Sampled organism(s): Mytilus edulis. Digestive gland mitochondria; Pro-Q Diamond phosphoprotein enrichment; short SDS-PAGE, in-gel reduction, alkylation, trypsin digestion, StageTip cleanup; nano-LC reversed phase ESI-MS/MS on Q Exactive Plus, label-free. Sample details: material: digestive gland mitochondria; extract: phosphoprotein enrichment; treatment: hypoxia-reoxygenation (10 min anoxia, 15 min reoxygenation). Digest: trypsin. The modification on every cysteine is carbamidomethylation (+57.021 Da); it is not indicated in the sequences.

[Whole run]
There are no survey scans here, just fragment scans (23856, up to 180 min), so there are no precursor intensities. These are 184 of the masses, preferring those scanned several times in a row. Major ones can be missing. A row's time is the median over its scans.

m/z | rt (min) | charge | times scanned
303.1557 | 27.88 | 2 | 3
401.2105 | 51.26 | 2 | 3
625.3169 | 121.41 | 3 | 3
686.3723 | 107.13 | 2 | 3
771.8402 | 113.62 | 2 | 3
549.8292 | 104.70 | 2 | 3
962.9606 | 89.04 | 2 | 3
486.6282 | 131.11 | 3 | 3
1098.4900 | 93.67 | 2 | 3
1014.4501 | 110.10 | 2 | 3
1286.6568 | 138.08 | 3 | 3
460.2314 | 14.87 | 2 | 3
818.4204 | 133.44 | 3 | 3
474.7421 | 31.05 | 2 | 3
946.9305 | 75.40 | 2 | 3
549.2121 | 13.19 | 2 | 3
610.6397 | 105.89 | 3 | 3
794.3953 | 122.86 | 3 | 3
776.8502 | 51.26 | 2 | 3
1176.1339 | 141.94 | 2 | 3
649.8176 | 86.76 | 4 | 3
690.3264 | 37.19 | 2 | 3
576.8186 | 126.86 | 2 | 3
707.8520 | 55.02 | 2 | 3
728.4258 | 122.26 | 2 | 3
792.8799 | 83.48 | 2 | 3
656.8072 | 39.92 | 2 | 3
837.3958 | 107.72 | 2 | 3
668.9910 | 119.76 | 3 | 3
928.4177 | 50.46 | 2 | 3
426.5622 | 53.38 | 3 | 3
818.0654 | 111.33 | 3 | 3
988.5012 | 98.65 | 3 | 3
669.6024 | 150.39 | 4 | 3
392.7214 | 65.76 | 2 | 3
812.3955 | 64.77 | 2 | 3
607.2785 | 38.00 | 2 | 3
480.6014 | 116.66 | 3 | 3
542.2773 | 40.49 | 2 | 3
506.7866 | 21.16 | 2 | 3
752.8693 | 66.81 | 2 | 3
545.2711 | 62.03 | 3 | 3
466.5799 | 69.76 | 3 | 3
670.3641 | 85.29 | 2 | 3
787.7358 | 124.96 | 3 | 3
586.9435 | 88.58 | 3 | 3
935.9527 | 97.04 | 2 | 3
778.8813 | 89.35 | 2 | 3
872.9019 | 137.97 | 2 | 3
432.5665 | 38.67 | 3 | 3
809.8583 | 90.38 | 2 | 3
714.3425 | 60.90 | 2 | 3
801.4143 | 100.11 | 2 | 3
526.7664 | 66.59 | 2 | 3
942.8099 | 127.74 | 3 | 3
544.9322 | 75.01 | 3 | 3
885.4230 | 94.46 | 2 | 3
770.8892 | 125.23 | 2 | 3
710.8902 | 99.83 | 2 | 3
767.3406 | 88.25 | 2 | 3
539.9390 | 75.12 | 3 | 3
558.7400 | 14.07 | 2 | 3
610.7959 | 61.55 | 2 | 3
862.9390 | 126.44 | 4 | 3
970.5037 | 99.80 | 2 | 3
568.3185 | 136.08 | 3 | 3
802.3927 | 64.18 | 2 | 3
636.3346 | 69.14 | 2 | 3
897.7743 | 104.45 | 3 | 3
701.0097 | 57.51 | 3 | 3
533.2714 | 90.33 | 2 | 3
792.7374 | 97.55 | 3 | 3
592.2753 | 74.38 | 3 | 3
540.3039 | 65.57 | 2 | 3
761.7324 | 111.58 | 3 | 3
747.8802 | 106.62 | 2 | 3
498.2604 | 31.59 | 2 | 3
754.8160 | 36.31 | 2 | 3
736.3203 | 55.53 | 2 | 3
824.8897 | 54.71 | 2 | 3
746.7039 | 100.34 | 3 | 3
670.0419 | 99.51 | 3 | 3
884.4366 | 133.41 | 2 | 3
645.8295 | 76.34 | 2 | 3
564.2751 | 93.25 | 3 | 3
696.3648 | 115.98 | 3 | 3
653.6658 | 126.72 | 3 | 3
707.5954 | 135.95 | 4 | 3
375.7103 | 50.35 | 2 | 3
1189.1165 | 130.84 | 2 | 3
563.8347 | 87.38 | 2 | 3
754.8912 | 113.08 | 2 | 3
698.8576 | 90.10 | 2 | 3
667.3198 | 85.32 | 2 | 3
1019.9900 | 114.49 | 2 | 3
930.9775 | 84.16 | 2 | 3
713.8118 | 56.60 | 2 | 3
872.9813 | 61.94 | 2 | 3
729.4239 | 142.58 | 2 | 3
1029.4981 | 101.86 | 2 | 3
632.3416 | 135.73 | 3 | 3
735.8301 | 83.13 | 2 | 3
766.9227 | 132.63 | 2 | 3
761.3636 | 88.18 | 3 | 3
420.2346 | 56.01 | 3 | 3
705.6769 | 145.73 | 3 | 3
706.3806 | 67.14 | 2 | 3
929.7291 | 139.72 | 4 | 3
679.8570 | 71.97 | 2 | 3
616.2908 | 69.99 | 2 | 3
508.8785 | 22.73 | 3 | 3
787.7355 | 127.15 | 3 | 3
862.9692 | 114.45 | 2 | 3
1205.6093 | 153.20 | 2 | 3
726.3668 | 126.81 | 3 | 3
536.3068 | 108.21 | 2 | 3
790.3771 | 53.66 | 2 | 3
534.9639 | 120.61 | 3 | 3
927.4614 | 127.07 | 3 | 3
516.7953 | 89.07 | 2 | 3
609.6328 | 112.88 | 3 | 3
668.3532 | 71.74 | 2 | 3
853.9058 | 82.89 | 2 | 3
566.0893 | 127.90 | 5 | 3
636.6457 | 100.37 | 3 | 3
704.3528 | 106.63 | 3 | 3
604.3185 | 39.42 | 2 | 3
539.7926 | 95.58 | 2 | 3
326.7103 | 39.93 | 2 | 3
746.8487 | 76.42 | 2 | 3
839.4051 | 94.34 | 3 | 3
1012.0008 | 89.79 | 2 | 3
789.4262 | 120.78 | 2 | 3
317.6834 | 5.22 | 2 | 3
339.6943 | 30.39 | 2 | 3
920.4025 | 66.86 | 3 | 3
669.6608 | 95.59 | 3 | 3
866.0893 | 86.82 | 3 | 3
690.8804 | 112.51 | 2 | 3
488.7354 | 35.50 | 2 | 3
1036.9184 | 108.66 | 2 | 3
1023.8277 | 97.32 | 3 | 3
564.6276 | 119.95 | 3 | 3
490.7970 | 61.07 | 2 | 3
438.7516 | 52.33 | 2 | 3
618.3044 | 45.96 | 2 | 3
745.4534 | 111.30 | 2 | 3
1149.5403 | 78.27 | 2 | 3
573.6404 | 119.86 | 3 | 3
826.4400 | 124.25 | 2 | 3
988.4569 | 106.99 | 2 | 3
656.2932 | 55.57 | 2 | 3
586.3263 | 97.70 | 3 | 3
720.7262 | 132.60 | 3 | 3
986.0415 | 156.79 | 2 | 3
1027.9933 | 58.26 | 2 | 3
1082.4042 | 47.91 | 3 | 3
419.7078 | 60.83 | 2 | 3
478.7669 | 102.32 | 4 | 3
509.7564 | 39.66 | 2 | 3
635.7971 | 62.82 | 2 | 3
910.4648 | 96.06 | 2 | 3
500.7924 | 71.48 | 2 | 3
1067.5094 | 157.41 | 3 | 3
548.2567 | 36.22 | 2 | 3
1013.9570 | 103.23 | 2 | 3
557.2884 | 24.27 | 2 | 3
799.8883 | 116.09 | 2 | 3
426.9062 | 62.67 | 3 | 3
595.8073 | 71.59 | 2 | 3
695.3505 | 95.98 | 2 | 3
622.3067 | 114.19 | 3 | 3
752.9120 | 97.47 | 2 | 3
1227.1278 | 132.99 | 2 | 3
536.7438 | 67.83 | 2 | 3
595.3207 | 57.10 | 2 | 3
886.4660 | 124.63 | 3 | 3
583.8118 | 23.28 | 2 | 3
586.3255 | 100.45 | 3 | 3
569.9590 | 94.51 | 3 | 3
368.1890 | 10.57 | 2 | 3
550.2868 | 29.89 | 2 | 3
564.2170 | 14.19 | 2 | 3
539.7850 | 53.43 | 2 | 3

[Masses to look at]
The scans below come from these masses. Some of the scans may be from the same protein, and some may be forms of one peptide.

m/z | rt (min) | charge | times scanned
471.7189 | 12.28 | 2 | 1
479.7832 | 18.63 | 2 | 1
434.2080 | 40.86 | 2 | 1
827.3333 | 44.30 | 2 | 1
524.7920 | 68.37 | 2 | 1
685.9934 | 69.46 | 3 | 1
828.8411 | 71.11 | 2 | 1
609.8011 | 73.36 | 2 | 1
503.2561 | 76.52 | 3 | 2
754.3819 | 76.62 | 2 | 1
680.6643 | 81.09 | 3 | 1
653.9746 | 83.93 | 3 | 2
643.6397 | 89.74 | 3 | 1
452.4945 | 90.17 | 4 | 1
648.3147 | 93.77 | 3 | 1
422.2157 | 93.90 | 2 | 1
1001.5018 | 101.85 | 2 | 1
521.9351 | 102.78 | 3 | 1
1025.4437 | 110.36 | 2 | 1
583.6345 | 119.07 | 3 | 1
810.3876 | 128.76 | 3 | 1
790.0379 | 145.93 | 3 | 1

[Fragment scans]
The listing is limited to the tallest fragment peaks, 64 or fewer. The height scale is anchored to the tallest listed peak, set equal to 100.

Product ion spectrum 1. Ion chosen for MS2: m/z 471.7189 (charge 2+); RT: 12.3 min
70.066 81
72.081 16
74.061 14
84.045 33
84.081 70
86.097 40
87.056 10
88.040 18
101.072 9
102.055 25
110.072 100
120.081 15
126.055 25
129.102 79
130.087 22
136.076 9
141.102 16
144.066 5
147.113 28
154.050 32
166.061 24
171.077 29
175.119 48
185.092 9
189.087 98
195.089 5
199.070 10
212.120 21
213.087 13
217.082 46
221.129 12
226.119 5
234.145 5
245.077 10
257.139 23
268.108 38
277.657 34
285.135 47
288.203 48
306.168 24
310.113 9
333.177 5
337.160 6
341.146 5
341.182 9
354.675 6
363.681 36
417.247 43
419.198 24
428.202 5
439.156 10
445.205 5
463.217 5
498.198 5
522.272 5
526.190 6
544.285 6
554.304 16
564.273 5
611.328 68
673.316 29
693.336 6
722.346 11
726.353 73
Explained peaks: 175.119 y1; 288.203 y2; 417.247 y3; 554.304 y4; 277.657 y4 2+; 611.328 y5; 306.168 y5 2+; 726.353 y6; 363.681 y6 2+; 428.202 y7 2+; 217.082 b2; 526.190 b5; 354.675 y6-H2O 2+; 419.198 y7-H2O 2+; 199.070 b2-H2O; 189.087 a2; 498.198 a5; 195.089 internal GH; 245.077 internal ED; 310.113 internal DGH; 439.156 internal EDGH; 84.045 immonium E-H2O; 86.097 immonium L/I; 88.040 immonium D; 102.055 immonium E; 110.072 immonium H
Candidates, best first: {"SEDGHEIR": "confident"}

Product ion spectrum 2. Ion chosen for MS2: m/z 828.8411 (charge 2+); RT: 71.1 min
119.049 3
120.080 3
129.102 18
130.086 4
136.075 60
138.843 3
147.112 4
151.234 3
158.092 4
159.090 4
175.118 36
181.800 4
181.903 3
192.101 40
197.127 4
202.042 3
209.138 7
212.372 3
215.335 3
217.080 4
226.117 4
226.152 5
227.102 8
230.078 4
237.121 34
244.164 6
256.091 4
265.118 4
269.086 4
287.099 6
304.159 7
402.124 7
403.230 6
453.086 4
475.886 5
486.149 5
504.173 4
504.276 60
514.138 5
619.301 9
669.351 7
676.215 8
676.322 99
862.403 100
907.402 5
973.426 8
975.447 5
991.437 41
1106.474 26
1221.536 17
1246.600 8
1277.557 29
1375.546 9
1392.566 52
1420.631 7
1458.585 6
Explained peaks: 175.118 y1; 304.159 y2; 403.230 y3; 504.276 y4; 619.301 y5; 676.322 y6; 862.403 y7; 991.437 y8; 1106.474 y9; 1277.557 y11; 1392.566 y12; 265.118 b2; 158.092 y1-NH3; 973.426 y8-H2O; 1375.546 y12-NH3; 237.121 a2; 217.080 internal TD; 230.078 internal ND; 287.099 internal DGN; 402.124 internal DGND; 136.075 immonium Y; 159.090 immonium W
Candidates, best first: {"YTDGNDEWGDTVER": "confident"}

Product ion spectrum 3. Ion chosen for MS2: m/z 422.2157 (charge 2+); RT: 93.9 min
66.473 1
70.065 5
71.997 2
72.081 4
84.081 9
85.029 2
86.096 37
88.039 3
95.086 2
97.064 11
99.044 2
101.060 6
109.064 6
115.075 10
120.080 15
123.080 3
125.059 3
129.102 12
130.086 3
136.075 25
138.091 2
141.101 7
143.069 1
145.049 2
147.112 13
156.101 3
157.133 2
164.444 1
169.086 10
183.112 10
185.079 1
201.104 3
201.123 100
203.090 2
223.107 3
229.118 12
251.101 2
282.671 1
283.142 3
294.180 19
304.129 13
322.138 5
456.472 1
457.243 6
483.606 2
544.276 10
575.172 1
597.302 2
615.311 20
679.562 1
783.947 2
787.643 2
Explained peaks: 147.112 y1; 294.180 y2; 457.243 y3; 544.276 y4; 615.311 y5; 229.118 b2; 129.102 y1-H2O; 130.086 y1-NH3; 597.302 y5-H2O; 88.039 a1; 201.123 a2; 223.107 internal SY-CO; 251.101 internal SY; 304.129 internal ASY-H2O; 322.138 internal ASY; 84.081 immonium K-NH3; 86.096 immonium L/I; 120.080 immonium F; 136.075 immonium Y
Candidates, best first: {"DLASYFK": "confident"}

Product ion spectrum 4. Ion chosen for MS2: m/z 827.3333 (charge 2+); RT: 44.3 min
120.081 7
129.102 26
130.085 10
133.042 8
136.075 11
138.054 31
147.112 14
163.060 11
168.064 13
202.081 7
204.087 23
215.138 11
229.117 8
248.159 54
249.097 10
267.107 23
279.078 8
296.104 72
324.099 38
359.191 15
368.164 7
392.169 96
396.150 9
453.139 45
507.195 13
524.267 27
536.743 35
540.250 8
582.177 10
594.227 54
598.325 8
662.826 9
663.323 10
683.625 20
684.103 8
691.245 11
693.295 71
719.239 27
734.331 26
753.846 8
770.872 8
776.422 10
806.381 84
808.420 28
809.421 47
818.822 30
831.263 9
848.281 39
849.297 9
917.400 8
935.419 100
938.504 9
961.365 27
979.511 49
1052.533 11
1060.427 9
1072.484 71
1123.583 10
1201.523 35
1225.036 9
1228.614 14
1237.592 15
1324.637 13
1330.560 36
Explained peaks: 392.169 y3; 507.195 y4; 594.227 y5; 693.295 y6; 806.381 y7; 935.419 y8; 1072.484 y9; 536.743 y9 2+; 1201.523 y10; 1330.560 y11; 324.099 b2; 453.139 b3; 582.177 b4; 719.239 b5; 848.281 b6; 961.365 b7; 1060.427 b8; 917.400 y8-H2O; 133.042 a1; 296.104 a2; 691.245 a5; 818.822 p-NH3 2+; 249.097 internal EH-H2O; 267.107 internal EH; 396.150 internal EEH; 136.075 immonium Y
Candidates, best first: {"CYEEHEIVSDCGR": "confident"}

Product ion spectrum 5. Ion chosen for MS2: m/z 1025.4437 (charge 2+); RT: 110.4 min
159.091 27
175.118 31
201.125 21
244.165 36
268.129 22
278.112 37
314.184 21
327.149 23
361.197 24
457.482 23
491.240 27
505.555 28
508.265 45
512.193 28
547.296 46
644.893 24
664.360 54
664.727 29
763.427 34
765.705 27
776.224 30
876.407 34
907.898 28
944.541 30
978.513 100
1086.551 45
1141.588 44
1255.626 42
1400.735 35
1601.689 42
Explained peaks: 175.118 y1; 361.197 y2; 508.265 y3; 664.360 y5; 763.427 y6; 978.513 y8; 1141.588 y9; 1255.626 y10; 278.112 b2; 491.240 y3-NH3; 159.091 immonium W
Candidates, best first: {"YNTADDDNYSQVGVFWR": "probable"}

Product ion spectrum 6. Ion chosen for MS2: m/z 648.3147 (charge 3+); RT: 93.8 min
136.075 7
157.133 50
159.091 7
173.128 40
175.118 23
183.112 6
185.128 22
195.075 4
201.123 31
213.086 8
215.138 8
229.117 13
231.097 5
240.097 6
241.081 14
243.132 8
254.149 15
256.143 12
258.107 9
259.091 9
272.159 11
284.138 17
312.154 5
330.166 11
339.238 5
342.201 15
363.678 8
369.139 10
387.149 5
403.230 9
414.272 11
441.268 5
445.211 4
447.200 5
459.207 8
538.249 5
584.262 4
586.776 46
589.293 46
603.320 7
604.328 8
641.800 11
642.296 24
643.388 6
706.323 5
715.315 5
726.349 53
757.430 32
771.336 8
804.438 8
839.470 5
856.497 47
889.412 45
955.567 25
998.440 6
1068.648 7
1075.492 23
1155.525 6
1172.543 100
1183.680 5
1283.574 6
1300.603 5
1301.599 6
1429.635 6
Explained peaks: no ion series assigned
Candidates, best first: unidentified

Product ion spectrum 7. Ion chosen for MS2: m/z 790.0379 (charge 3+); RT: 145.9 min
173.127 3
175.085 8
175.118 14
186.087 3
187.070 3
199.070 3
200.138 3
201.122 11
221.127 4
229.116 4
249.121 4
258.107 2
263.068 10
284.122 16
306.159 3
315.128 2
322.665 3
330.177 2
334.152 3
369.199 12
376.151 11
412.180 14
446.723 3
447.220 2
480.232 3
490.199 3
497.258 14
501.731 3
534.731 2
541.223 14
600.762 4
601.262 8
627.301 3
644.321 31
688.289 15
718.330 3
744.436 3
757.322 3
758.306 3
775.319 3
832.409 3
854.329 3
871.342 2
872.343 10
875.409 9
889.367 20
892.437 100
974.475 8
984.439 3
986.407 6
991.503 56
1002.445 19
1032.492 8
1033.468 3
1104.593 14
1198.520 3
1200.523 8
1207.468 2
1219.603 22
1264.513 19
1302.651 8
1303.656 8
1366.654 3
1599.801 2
Explained peaks: 175.118 y1; 369.199 y3; 497.258 y4; 644.321 y5; 322.665 y5 2+; 892.437 y7; 446.723 y7 2+; 991.503 y8; 1104.593 y9; 1219.603 y10; 1366.654 y11; 284.122 b3; 412.180 b4; 541.223 b5; 688.289 b6; 775.319 b7; 889.367 b8; 1002.445 b9; 1264.513 b11; 480.232 y4-NH3; 627.301 y5-NH3; 875.409 y7-NH3; 974.475 y8-NH3; 1302.651 y11-CH4SO; 871.342 b8-H2O; 872.343 b8-NH3; 984.439 b9-H2O; 173.127 internal VT-CO; 186.087 internal QG; 187.070 internal GE; 201.122 internal VT; 221.127 internal TF-CO; 229.116 internal DL; 249.121 internal TF; 258.107 internal EQ; 263.068 internal M(+15.99)D; 315.128 internal GEQ; 376.151 internal LM(+15.99)D; 1303.656 y11-CH4SO isotope
Candidates, best first: {"PGEQEFSNLM(+15.99)DLVTFFQGHR": "confident"}

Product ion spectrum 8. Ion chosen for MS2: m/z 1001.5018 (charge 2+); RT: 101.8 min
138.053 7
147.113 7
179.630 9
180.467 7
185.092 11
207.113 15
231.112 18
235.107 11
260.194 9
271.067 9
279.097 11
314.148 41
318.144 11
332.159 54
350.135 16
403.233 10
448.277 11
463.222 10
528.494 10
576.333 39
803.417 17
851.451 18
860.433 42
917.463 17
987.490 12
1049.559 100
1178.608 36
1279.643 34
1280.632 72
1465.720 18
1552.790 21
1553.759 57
Explained peaks: 147.113 y1; 260.194 y2; 448.277 y4; 576.333 y6; 851.451 y8; 1049.559 y10; 1178.608 y11; 1279.643 y12; 1465.720 y13; 1552.790 y14; 231.112 b2-H2O; 332.159 b3-H2O
Candidates, best first: {"FTTVSWTEPTFQGASTIK via the M+1 peak": "confident"}

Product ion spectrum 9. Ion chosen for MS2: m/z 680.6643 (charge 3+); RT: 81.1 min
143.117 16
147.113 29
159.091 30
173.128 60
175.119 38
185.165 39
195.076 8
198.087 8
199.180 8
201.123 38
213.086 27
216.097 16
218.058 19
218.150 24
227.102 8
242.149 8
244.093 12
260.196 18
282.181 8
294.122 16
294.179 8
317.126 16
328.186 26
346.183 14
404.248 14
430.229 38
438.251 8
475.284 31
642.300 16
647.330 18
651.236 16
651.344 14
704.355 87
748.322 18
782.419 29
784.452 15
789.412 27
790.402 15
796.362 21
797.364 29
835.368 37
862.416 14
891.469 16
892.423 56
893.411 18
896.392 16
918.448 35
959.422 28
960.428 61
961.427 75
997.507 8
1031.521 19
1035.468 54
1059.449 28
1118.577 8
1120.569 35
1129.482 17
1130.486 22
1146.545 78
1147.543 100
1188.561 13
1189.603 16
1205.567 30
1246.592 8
Explained peaks: 147.113 y1; 260.196 y2; 404.248 y4; 475.284 y5; 647.330 y7; 704.355 y8; 892.423 y10; 201.123 b2; 651.344 b6; 1035.468 b10; 1205.567 b12; 173.128 a2; 198.087 internal AGS-H2O; 216.097 internal AGS; 244.093 internal GDA
Candidates, best first: {"SIAIHEGPDDLGMGGDAGSLK": "confident"}

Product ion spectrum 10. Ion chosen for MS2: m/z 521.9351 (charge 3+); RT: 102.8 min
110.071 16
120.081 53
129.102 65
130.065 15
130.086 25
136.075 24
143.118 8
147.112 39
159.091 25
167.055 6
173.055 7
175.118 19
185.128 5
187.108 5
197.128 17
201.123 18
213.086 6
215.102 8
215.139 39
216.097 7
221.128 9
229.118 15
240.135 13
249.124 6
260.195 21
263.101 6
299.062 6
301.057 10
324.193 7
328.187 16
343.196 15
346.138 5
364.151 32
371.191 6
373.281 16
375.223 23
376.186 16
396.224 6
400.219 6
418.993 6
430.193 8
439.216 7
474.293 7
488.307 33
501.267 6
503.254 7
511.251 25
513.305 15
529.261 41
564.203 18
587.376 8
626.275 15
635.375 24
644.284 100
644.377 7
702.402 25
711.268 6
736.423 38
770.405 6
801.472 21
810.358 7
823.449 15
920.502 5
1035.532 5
Explained peaks: 147.112 y1; 260.195 y2; 373.281 y3; 488.307 y4; 635.375 y5; 736.423 y6; 823.449 y7; 920.502 y8; 1035.532 y9; 173.055 b2; 430.193 b4; 529.261 b5; 644.284 b6; 129.102 y1-H2O; 130.086 y1-NH3; 511.251 b5-H2O; 626.275 b6-H2O; 810.358 b8-H2O; 501.267 a5; 187.108 internal VD-CO; 201.123 internal DL-CO; 213.086 internal DP; 215.102 internal VD; 221.128 internal TF-CO; 229.118 internal DL; 249.124 internal TF; 263.101 internal FD; 343.196 internal KVD; 346.138 internal TFD-H2O; 364.151 internal TFD; 376.186 internal FDL; 120.081 immonium F
Candidates, best first: {"DGEKVDPSTFDLLK": "confident"}
Looks chimeric with: EIVDLVLDK, 2+, precursor 522.30. Ions: 375.223 y3; 474.293 y4; 587.376 y5; 702.402 y6; 801.472 y7

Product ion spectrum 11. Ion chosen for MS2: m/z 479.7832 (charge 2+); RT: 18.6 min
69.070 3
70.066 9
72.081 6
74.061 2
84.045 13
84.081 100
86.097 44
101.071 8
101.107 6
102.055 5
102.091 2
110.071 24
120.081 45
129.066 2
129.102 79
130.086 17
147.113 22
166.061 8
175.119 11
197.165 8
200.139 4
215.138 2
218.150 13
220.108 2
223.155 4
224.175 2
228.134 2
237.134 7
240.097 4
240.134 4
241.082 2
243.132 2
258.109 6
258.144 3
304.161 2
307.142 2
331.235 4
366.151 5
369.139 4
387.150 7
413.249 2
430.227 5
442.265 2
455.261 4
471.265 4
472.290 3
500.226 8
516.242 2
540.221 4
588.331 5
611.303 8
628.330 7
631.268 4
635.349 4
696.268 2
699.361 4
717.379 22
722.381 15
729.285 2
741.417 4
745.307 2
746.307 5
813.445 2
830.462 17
Explained peaks: 147.113 y1; 218.150 y2; 331.235 y3; 588.331 y5; 717.379 y6; 830.462 y7; 628.330 b5; 741.417 b6; 129.102 y1-H2O; 130.086 y1-NH3; 200.139 y2-H2O; 442.265 y4-NH3; 699.361 y6-H2O; 813.445 y7-NH3; 224.175 b2-H2O; 611.303 b5-NH3; 101.107 a1; 471.265 p-NH3 2+; 369.139 internal EEQ-H2O; 387.150 internal EEQ; 84.045 immonium E-H2O; 84.081 immonium K-NH3; 86.097 immonium L/I; 101.071 immonium Q; 102.055 immonium E
Candidates, best first: {"KLEEQIAK": "confident"}

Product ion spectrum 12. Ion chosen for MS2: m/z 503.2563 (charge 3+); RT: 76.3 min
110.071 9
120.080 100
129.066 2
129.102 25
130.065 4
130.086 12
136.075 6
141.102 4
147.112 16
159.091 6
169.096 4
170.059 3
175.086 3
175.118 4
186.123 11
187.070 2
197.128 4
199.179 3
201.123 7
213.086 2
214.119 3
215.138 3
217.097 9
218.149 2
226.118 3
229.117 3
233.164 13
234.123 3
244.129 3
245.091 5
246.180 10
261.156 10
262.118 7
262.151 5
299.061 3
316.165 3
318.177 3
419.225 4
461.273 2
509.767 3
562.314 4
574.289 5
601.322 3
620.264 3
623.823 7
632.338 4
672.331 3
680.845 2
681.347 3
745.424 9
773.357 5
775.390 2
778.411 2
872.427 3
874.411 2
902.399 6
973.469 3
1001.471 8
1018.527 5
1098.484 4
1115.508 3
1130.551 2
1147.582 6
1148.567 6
Explained peaks: 147.112 y1; 246.180 y2; 601.322 y5; 1018.527 y8; 509.767 y8 2+; 574.289 y9 2+; 623.823 y10 2+; 680.845 y11 2+; 262.118 b2; 129.102 y1-H2O; 130.086 y1-NH3; 1130.551 y9-NH3; 245.091 b2-NH3; 234.123 a2; 186.123 internal NV-CO; 201.123 internal VE-CO; 214.119 internal NV; 229.117 internal VE; 120.080 immonium F; 681.347 y11 2+ isotope
Candidates, best first: {"FNVENFRPEEVK": "confident"}

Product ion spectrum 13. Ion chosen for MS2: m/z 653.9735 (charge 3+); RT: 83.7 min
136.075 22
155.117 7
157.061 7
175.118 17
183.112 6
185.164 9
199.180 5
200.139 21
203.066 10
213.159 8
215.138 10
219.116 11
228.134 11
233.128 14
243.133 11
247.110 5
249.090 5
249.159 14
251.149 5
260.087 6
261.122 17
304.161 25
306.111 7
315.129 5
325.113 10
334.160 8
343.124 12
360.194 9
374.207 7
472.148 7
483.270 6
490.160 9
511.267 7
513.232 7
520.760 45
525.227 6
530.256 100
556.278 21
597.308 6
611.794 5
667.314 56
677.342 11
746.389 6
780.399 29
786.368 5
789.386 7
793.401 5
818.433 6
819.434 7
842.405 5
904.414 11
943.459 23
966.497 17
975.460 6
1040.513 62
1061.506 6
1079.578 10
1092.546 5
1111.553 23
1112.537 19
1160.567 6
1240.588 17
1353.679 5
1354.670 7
Explained peaks: 175.118 y1; 304.161 y2; 530.256 y4; 667.314 y5; 334.160 y5 2+; 780.399 y6; 943.459 y7; 1040.513 y8; 520.760 y8 2+; 1111.553 y9; 556.278 y9 2+; 1240.588 y10; 1353.679 y11; 677.342 y11 2+; 203.066 b2; 260.087 b3; 513.232 y4-NH3; 611.794 y10-H2O 2+; 842.405 y14-NH3 2+; 343.124 b4-H2O; 490.160 b5-H2O; 185.164 internal VL-CO; 213.159 internal VL; 215.138 internal LE-CO; 219.116 internal M(+15.99)V-CO; 233.128 internal PY-CO; 243.133 internal LE; 247.110 internal M(+15.99)V; 249.090 internal TM(+15.99); 251.149 internal LH; 261.122 internal PY; 306.111 internal GTM(+15.99); 360.194 internal M(+15.99)VL; 374.207 internal PYL; 511.267 internal PYLH; 136.075 immonium Y
Candidates, best first: {"SDGTM(+15.99)VLEAPYLHPEER": "confident"}

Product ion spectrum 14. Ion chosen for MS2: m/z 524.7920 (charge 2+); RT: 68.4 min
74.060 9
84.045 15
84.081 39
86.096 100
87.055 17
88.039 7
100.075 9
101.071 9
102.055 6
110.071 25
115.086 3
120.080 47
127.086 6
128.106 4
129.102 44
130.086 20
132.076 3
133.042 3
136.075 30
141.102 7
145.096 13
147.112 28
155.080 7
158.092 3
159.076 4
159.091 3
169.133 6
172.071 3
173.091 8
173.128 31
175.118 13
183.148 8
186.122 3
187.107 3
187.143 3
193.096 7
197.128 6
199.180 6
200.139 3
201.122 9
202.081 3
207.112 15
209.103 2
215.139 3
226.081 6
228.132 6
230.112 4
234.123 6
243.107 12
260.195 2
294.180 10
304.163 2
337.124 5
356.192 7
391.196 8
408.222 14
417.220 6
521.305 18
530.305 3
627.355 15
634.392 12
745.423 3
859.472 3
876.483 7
Explained peaks: 147.112 y1; 294.180 y2; 408.222 y3; 521.305 y4; 634.392 y5; 876.483 y7; 173.091 b2; 129.102 y1-H2O; 130.086 y1-NH3; 391.196 y3-NH3; 745.423 y6-NH3; 859.472 y7-NH3; 155.080 b2-H2O; 145.096 a2; 200.139 internal LN-CO; 228.132 internal LN; 243.107 internal NQ; 356.192 internal NQL; 74.060 immonium T; 84.045 immonium Q-NH3; 84.081 immonium K-NH3; 86.096 immonium L/I; 87.055 immonium N; 101.071 immonium Q; 120.080 immonium F
Candidates, best first: {"ATNQLLNFK": "confident"}

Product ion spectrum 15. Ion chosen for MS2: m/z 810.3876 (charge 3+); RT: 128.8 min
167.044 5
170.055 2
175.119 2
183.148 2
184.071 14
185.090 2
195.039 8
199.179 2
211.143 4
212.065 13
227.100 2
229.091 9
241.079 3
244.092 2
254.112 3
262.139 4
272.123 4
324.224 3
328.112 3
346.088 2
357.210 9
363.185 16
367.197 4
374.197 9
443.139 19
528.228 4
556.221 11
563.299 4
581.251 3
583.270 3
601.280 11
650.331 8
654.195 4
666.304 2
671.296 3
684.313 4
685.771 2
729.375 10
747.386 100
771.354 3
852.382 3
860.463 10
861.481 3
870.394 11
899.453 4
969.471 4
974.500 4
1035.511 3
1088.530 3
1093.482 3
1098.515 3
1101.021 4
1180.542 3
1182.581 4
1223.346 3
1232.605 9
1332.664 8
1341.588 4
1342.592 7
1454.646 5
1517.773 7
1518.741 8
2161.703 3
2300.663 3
Explained peaks: 262.139 y2; 363.185 y3; 563.299 y5; 650.331 y6; 747.386 y7; 374.197 y7 2+; 860.463 y8; 974.500 y9; 1232.605 y11; 1517.773 y13; 1101.021 y19 2+; 229.091 b2; 729.375 y7-H2O; 212.065 b2-NH3; 654.195 b6-NH3; 1180.542 b10-NH3; 183.148 internal IP-CO; 185.090 internal PS; 211.143 internal IP; 244.092 internal EN; 254.112 internal PSS-H2O; 272.123 internal PSS; 328.112 internal PDD; 346.088 internal DDD; 357.210 internal DLK; 443.139 internal PDDD; 556.221 internal PDDDL; 601.280 internal PSSITD; 684.313 internal PDDDLK
Candidates, best first: {"NNPDDDLKWVEENIPSSITDK": "confident"}

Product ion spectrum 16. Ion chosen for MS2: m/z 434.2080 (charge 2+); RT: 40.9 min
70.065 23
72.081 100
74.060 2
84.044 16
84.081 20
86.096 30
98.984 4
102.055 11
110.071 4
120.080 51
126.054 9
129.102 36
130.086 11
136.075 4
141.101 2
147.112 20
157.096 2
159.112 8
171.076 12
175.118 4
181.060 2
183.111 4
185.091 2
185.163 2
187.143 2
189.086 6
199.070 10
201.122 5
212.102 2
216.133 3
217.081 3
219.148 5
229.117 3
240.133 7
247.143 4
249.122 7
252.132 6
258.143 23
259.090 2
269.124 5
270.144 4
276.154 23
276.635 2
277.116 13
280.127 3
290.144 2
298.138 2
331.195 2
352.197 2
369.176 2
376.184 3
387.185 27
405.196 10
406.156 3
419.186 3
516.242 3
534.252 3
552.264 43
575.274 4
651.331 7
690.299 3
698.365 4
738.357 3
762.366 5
Explained peaks: 147.112 y1; 276.154 y2; 405.196 y3; 552.264 y4; 276.635 y4 2+; 651.331 y5; 738.357 y6; 217.081 b2; 129.102 y1-H2O; 130.086 y1-NH3; 258.143 y2-H2O; 387.185 y3-H2O; 534.252 y4-H2O; 199.070 b2-H2O; 298.138 b3-H2O; 102.055 a1; 189.086 a2; 219.148 internal VF-CO; 247.143 internal VF; 249.122 internal FE-CO; 259.090 internal EE; 277.116 internal FE; 376.184 internal VFE; 406.156 internal FEE; 72.081 immonium V; 84.044 immonium E-H2O; 84.081 immonium K-NH3; 120.080 immonium F
Candidates, best first: {"ESVFEEK": "confident"}

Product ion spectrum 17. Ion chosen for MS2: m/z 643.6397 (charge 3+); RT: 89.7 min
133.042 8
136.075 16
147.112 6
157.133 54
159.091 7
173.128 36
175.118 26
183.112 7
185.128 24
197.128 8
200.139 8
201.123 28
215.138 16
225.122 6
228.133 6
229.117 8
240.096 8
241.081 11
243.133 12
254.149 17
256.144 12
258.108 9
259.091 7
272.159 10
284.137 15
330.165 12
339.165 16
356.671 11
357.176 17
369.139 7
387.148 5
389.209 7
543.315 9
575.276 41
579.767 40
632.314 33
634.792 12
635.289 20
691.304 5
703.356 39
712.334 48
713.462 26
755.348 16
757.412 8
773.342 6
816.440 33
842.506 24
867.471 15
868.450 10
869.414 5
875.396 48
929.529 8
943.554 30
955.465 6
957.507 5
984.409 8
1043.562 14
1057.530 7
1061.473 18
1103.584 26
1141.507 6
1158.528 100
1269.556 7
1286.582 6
Explained peaks: 175.118 y1; 389.209 y3; 575.276 y5; 712.334 y6; 356.671 y6 2+; 875.396 y7; 1061.473 y8; 1158.528 y9; 579.767 y9 2+; 1286.582 y10; 185.128 b2; 272.159 b3; 1141.507 y9-NH3; 1269.556 y10-NH3; 634.792 y10-H2O 2+; 635.289 y10-NH3 2+; 254.149 b3-H2O; 157.133 a2; 173.128 internal LS-CO; 183.112 internal LS-H2O; 201.123 internal LS; 215.138 internal LE-CO; 225.122 internal LE-H2O; 229.117 internal EV; 240.096 internal EQ-H2O; 241.081 internal EE-H2O; 243.133 internal LE; 256.144 internal PW-CO; 258.108 internal EQ; 259.091 internal EE; 284.137 internal PW; 330.165 internal SLE; 369.139 internal EEQ-H2O; 387.148 internal EEQ; 136.075 immonium Y; 159.091 immonium W
Candidates, best first: {"ALSLEEQPWYHGEVDR": "confident"}

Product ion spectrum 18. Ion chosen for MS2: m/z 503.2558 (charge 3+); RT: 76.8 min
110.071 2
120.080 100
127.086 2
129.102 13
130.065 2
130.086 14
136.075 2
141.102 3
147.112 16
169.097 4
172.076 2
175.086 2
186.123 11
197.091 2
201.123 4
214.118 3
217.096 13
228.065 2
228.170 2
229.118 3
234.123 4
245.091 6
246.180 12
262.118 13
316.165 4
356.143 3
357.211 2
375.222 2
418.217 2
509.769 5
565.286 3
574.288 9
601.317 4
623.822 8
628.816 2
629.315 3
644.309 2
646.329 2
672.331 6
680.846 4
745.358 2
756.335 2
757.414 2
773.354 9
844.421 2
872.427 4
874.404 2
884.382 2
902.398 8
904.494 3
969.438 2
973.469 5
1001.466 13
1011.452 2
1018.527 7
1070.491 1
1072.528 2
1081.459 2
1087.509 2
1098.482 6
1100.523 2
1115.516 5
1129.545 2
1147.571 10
Same precursor as scan 12. The peaks in common include scan 12's y1, y2, y5, y8, y8 2+, y9 2+, y10 2+ and y11 2+.
Explained peaks: 147.112 y1; 246.180 y2; 375.222 y3; 601.317 y5; 757.414 y6; 1018.527 y8; 509.769 y8 2+; 1147.571 y9; 574.288 y9 2+; 623.822 y10 2+; 680.846 y11 2+; 262.118 b2; 129.102 y1-H2O; 130.086 y1-NH3; 228.170 y2-H2O; 357.211 y3-H2O; 565.286 y9-H2O 2+; 245.091 b2-NH3; 1115.516 b9-H2O; 234.123 a2; 186.123 internal NV-CO; 201.123 internal VE-CO; 214.118 internal NV; 229.118 internal VE; 356.143 internal PEE; 418.217 internal NFR; 120.080 immonium F
Candidates, best first: {"FNVENFRPEEVK": "confident"}

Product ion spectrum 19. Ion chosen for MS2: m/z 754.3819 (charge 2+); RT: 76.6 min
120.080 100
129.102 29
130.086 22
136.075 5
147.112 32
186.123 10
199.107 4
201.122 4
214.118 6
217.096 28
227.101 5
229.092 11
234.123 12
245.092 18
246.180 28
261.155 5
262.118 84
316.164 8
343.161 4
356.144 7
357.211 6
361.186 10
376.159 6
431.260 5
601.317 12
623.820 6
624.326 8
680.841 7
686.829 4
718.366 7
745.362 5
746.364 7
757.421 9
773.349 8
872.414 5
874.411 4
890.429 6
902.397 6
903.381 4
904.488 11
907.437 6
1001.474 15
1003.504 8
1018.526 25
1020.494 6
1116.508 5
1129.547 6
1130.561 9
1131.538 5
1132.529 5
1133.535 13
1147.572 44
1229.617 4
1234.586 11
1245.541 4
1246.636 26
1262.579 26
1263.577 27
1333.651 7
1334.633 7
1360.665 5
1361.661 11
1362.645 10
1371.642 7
Same neutral mass as scan 12, at another charge and at about the same time. Shared peaks include that scan's b2, y1, y2, y5, y8, y10 2+ and y11 2+.
Explained peaks: 147.112 y1; 246.180 y2; 601.317 y5; 757.421 y6; 904.488 y7; 1018.526 y8; 1147.572 y9; 1246.636 y10; 623.820 y10 2+; 680.841 y11 2+; 262.118 b2; 361.186 b3; 907.437 b7; 1133.535 b9; 1262.579 b10; 129.102 y1-H2O; 130.086 y1-NH3; 357.211 y3-H2O; 1129.547 y9-H2O; 1229.617 y10-NH3; 245.092 b2-NH3; 1116.508 b9-NH3; 1245.541 b10-NH3; 234.123 a2; 1234.586 a10; 186.123 internal NV-CO; 199.107 internal PE-CO; 214.118 internal NV; 227.101 internal PE; 343.161 internal NVE; 356.144 internal PEE; 120.080 immonium F; 624.326 y10 2+ isotope; 1263.577 b10 isotope
Candidates, best first: {"FNVENFRPEEVK": "confident"}

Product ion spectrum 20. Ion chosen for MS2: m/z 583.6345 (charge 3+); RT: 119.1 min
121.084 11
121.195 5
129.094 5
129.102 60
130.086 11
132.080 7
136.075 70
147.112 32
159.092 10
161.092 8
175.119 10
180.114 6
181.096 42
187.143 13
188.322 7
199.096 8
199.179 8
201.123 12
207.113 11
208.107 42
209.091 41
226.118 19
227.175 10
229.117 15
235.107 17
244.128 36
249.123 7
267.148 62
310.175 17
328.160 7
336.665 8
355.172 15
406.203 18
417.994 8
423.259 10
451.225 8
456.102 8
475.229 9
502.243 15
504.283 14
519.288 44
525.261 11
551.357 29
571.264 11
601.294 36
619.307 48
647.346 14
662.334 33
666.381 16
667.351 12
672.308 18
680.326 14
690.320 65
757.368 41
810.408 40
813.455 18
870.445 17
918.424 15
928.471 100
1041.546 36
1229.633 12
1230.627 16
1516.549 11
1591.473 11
Explained peaks: 147.112 y1; 310.175 y2; 423.259 y3; 551.357 y4; 666.381 y5; 813.455 y6; 928.471 y7; 1041.546 y8; 1229.633 y10; 226.118 b2; 129.102 y1-H2O; 130.086 y1-NH3; 208.107 b2-H2O; 209.091 b2-NH3; 355.172 b3-H2O; 502.243 b4-H2O; 690.320 b6-H2O; 918.424 b8-H2O; 201.123 internal ID-CO; 207.113 internal FS-CO; 229.117 internal ID; 235.107 internal FS; 244.128 internal DK; 504.283 internal FDKL; 136.075 immonium Y; 1230.627 y10 isotope
Candidates, best first: {"QPFFSTIDFDKLYK": "confident"}

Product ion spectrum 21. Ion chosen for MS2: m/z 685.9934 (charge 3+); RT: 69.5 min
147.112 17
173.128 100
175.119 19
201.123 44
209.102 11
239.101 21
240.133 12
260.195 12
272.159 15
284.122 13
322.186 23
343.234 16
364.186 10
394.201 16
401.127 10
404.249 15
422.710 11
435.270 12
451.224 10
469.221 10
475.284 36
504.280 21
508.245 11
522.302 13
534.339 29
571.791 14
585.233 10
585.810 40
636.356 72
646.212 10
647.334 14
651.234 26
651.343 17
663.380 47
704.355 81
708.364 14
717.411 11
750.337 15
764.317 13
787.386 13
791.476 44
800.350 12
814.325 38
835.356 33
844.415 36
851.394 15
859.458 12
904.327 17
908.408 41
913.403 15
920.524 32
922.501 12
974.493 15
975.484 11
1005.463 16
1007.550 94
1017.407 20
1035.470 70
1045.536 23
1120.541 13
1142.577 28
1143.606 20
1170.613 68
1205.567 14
Against scan 9, this peptide measures about 15.99 Da heavier. The peaks in common include that scan's b10, b12, y1, y2, y4, y5, y7 and y8. Moved by the same mass: scan 9's y10 to 908.408.
Explained peaks: 147.112 y1; 260.195 y2; 404.249 y4; 475.284 y5; 647.334 y7; 704.355 y8; 851.394 y9; 908.408 y10; 201.123 b2; 272.159 b3; 522.302 b5; 651.343 b6; 708.364 b7; 1035.470 b10; 1205.567 b12; 787.386 y9-CH4SO; 844.415 y10-CH4SO; 173.128 a2; 284.122 internal EGP; 322.186 internal AIH; 435.270 internal IAIH
Candidates, best first: {"SIAIHEGPDDLGM(+15.99)GGDAGSLK": "confident"}

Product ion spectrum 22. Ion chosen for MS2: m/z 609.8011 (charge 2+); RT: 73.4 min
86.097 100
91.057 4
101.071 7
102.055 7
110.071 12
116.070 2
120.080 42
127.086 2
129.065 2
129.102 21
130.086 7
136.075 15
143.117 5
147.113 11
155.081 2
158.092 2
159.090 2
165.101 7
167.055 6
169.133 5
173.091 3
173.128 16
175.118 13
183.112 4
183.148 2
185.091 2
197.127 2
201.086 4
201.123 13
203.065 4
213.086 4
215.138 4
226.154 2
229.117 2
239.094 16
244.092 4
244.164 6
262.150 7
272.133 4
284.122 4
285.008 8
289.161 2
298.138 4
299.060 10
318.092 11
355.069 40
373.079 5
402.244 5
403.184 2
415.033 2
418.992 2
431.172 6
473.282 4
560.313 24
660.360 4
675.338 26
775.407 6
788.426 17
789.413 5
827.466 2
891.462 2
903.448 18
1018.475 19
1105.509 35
Explained peaks: 175.118 y1; 289.161 y2; 402.244 y3; 473.282 y4; 560.313 y5; 675.338 y6; 788.426 y7; 903.448 y8; 1018.475 y9; 1105.509 y10; 201.123 b2; 431.172 b4; 158.092 y1-NH3; 272.133 y2-NH3; 183.112 b2-H2O; 298.138 b3-H2O; 173.128 a2; 403.184 a4; 203.065 internal SD; 229.117 internal DL; 318.092 internal SDD; 86.097 immonium L/I
Candidates, best first: {"ISDDLDSALNR": "confident"}

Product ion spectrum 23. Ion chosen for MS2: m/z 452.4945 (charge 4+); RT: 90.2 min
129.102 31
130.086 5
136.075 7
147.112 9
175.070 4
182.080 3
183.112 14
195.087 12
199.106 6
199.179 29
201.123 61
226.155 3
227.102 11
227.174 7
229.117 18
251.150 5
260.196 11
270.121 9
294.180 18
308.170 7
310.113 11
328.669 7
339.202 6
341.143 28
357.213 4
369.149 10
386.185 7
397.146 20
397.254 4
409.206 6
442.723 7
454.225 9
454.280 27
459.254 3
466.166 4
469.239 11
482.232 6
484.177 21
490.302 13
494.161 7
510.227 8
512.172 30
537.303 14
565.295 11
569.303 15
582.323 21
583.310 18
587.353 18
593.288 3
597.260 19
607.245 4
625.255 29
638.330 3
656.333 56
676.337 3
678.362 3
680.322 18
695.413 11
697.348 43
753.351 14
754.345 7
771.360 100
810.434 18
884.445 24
Explained peaks: 147.112 y1; 260.196 y2; 397.254 y3; 454.280 y4; 569.303 y5; 656.333 y6; 328.669 y6 2+; 771.360 y7; 386.185 y7 2+; 884.445 y8; 442.723 y8 2+; 229.117 b2; 357.213 b3; 583.310 b5; 697.348 b6; 810.434 b7; 129.102 y1-H2O; 130.086 y1-NH3; 638.330 y6-H2O; 753.351 y7-H2O; 339.202 b3-H2O; 565.295 b5-H2O; 680.322 b6-NH3; 201.123 a2; 195.087 internal GH; 199.106 internal PE-CO; 199.179 internal IL-CO; 226.155 internal KP; 227.102 internal PE; 227.174 internal IL; 251.150 internal HI; 308.170 internal GHI; 310.113 internal DGH; 341.143 internal PEN; 397.146 internal SDGH; 454.225 internal PENI; 469.239 internal KPEN
Candidates, best first: {"DLKPENILLDSDGHIK": "confident"}

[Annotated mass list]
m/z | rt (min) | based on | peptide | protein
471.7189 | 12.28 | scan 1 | SEDGHEIR | SHSP domain-containing protein (A0A8S3SYN5)
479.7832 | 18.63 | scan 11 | KLEEQIAK | SOD1 (A0A8S3VAE7)
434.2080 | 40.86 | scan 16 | ESVFEEK | non-specific serine/threonine protein kinase (A0A8S3RZG8)
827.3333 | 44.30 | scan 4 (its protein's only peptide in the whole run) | CYEEHEIVSDCGR | COX assembly mitochondrial protein (A0A8S3PNI6) (rests on one peptide)
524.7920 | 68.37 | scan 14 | ATNQLLNFK | Catalase (A0A8S3TQL2)
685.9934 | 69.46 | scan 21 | SIAIHEGPDDLGM(+15.99)GGDAGSLK | SOD1 (A0A8S3VAE7)
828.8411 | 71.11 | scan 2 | YTDGNDEWGDTVER | SHSP domain-containing protein (A0A8S3SYN5)
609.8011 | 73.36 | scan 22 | ISDDLDSALNR | ACAP (A0A8S3VE95)
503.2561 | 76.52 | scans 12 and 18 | FNVENFRPEEVK | SHSP domain-containing protein (A0A8S3SYN5)
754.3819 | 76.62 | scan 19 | FNVENFRPEEVK | SHSP domain-containing protein (A0A8S3SYN5)
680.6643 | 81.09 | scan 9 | SIAIHEGPDDLGMGGDAGSLK | SOD1 (A0A8S3VAE7)
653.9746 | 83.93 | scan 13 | SDGTM(+15.99)VLEAPYLHPEER | SHSP domain-containing protein (A0A8S3SYN5)
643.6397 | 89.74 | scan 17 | ALSLEEQPWYHGEVDR | SH2 domain-containing protein (A0A8S3PZY1)
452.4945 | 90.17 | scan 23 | DLKPENILLDSDGHIK | non-specific serine/threonine protein kinase (A0A8S3RZG8)
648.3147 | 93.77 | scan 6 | unassigned | -
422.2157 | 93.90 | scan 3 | DLASYFK | ACAP (A0A8S3VE95)
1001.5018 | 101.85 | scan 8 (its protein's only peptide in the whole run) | FTTVSWTEPTFQGASTIK via the M+1 peak | EGF-like domain-containing protein (A0A8S3Q874) (rests on one peptide)
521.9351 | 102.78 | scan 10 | DGEKVDPSTFDLLK | non-specific serine/threonine protein kinase (A0A8S3RZG8)
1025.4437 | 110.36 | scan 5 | YNTADDDNYSQVGVFWR | Catalase (A0A8S3TQL2)
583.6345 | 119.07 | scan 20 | QPFFSTIDFDKLYK | non-specific serine/threonine protein kinase (A0A8S3RZG8)
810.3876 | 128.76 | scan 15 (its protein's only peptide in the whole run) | NNPDDDLKWVEENIPSSITDK | Transmembrane protein 87B,Transmembrane protein 87A (A0A8S3V881) (rests on one peptide)
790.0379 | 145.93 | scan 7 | PGEQEFSNLM(+15.99)DLVTFFQGHR | SH2 domain-containing protein (A0A8S3PZY1)

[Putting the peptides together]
- Scans 1, 2, 12, 13, 18 and 19: 4 peptides of SHSP domain-containing protein (MEDL_36713, A0A8S3SYN5). These scans cover residues 93-106, 127-143, 167-178 and 195-202 of its 247 residues.
- Scans 3 and 22: 2 peptides of ACAP (MEDL_66527, A0A8S3VE95). These scans cover residues 55-61 and 126-136 of its 236 residues.
- Scans 5 and 14: 2 peptides of Catalase (MEDL_48539, A0A8S3TQL2). These scans cover residues 7-15 and 421-437 of its 504 residues.
- Scans 7 and 17: 2 peptides of SH2 domain-containing protein (MEDL_4658, A0A8S3PZY1). These scans cover residues 192-207 and 267-286 of its 302 residues.
- Scans 9, 11 and 21: 2 peptides of SOD1 (MEDL_66160, A0A8S3VAE7). These scans cover residues 57-64 and 275-295 of its 573 residues.
- Scans 10, 16, 20 and 23: 4 peptides of non-specific serine/threonine protein kinase (MEDL_26216, A0A8S3RZG8). These scans cover residues 50-63, 184-199, 208-214 and 315-328 of its 656 residues.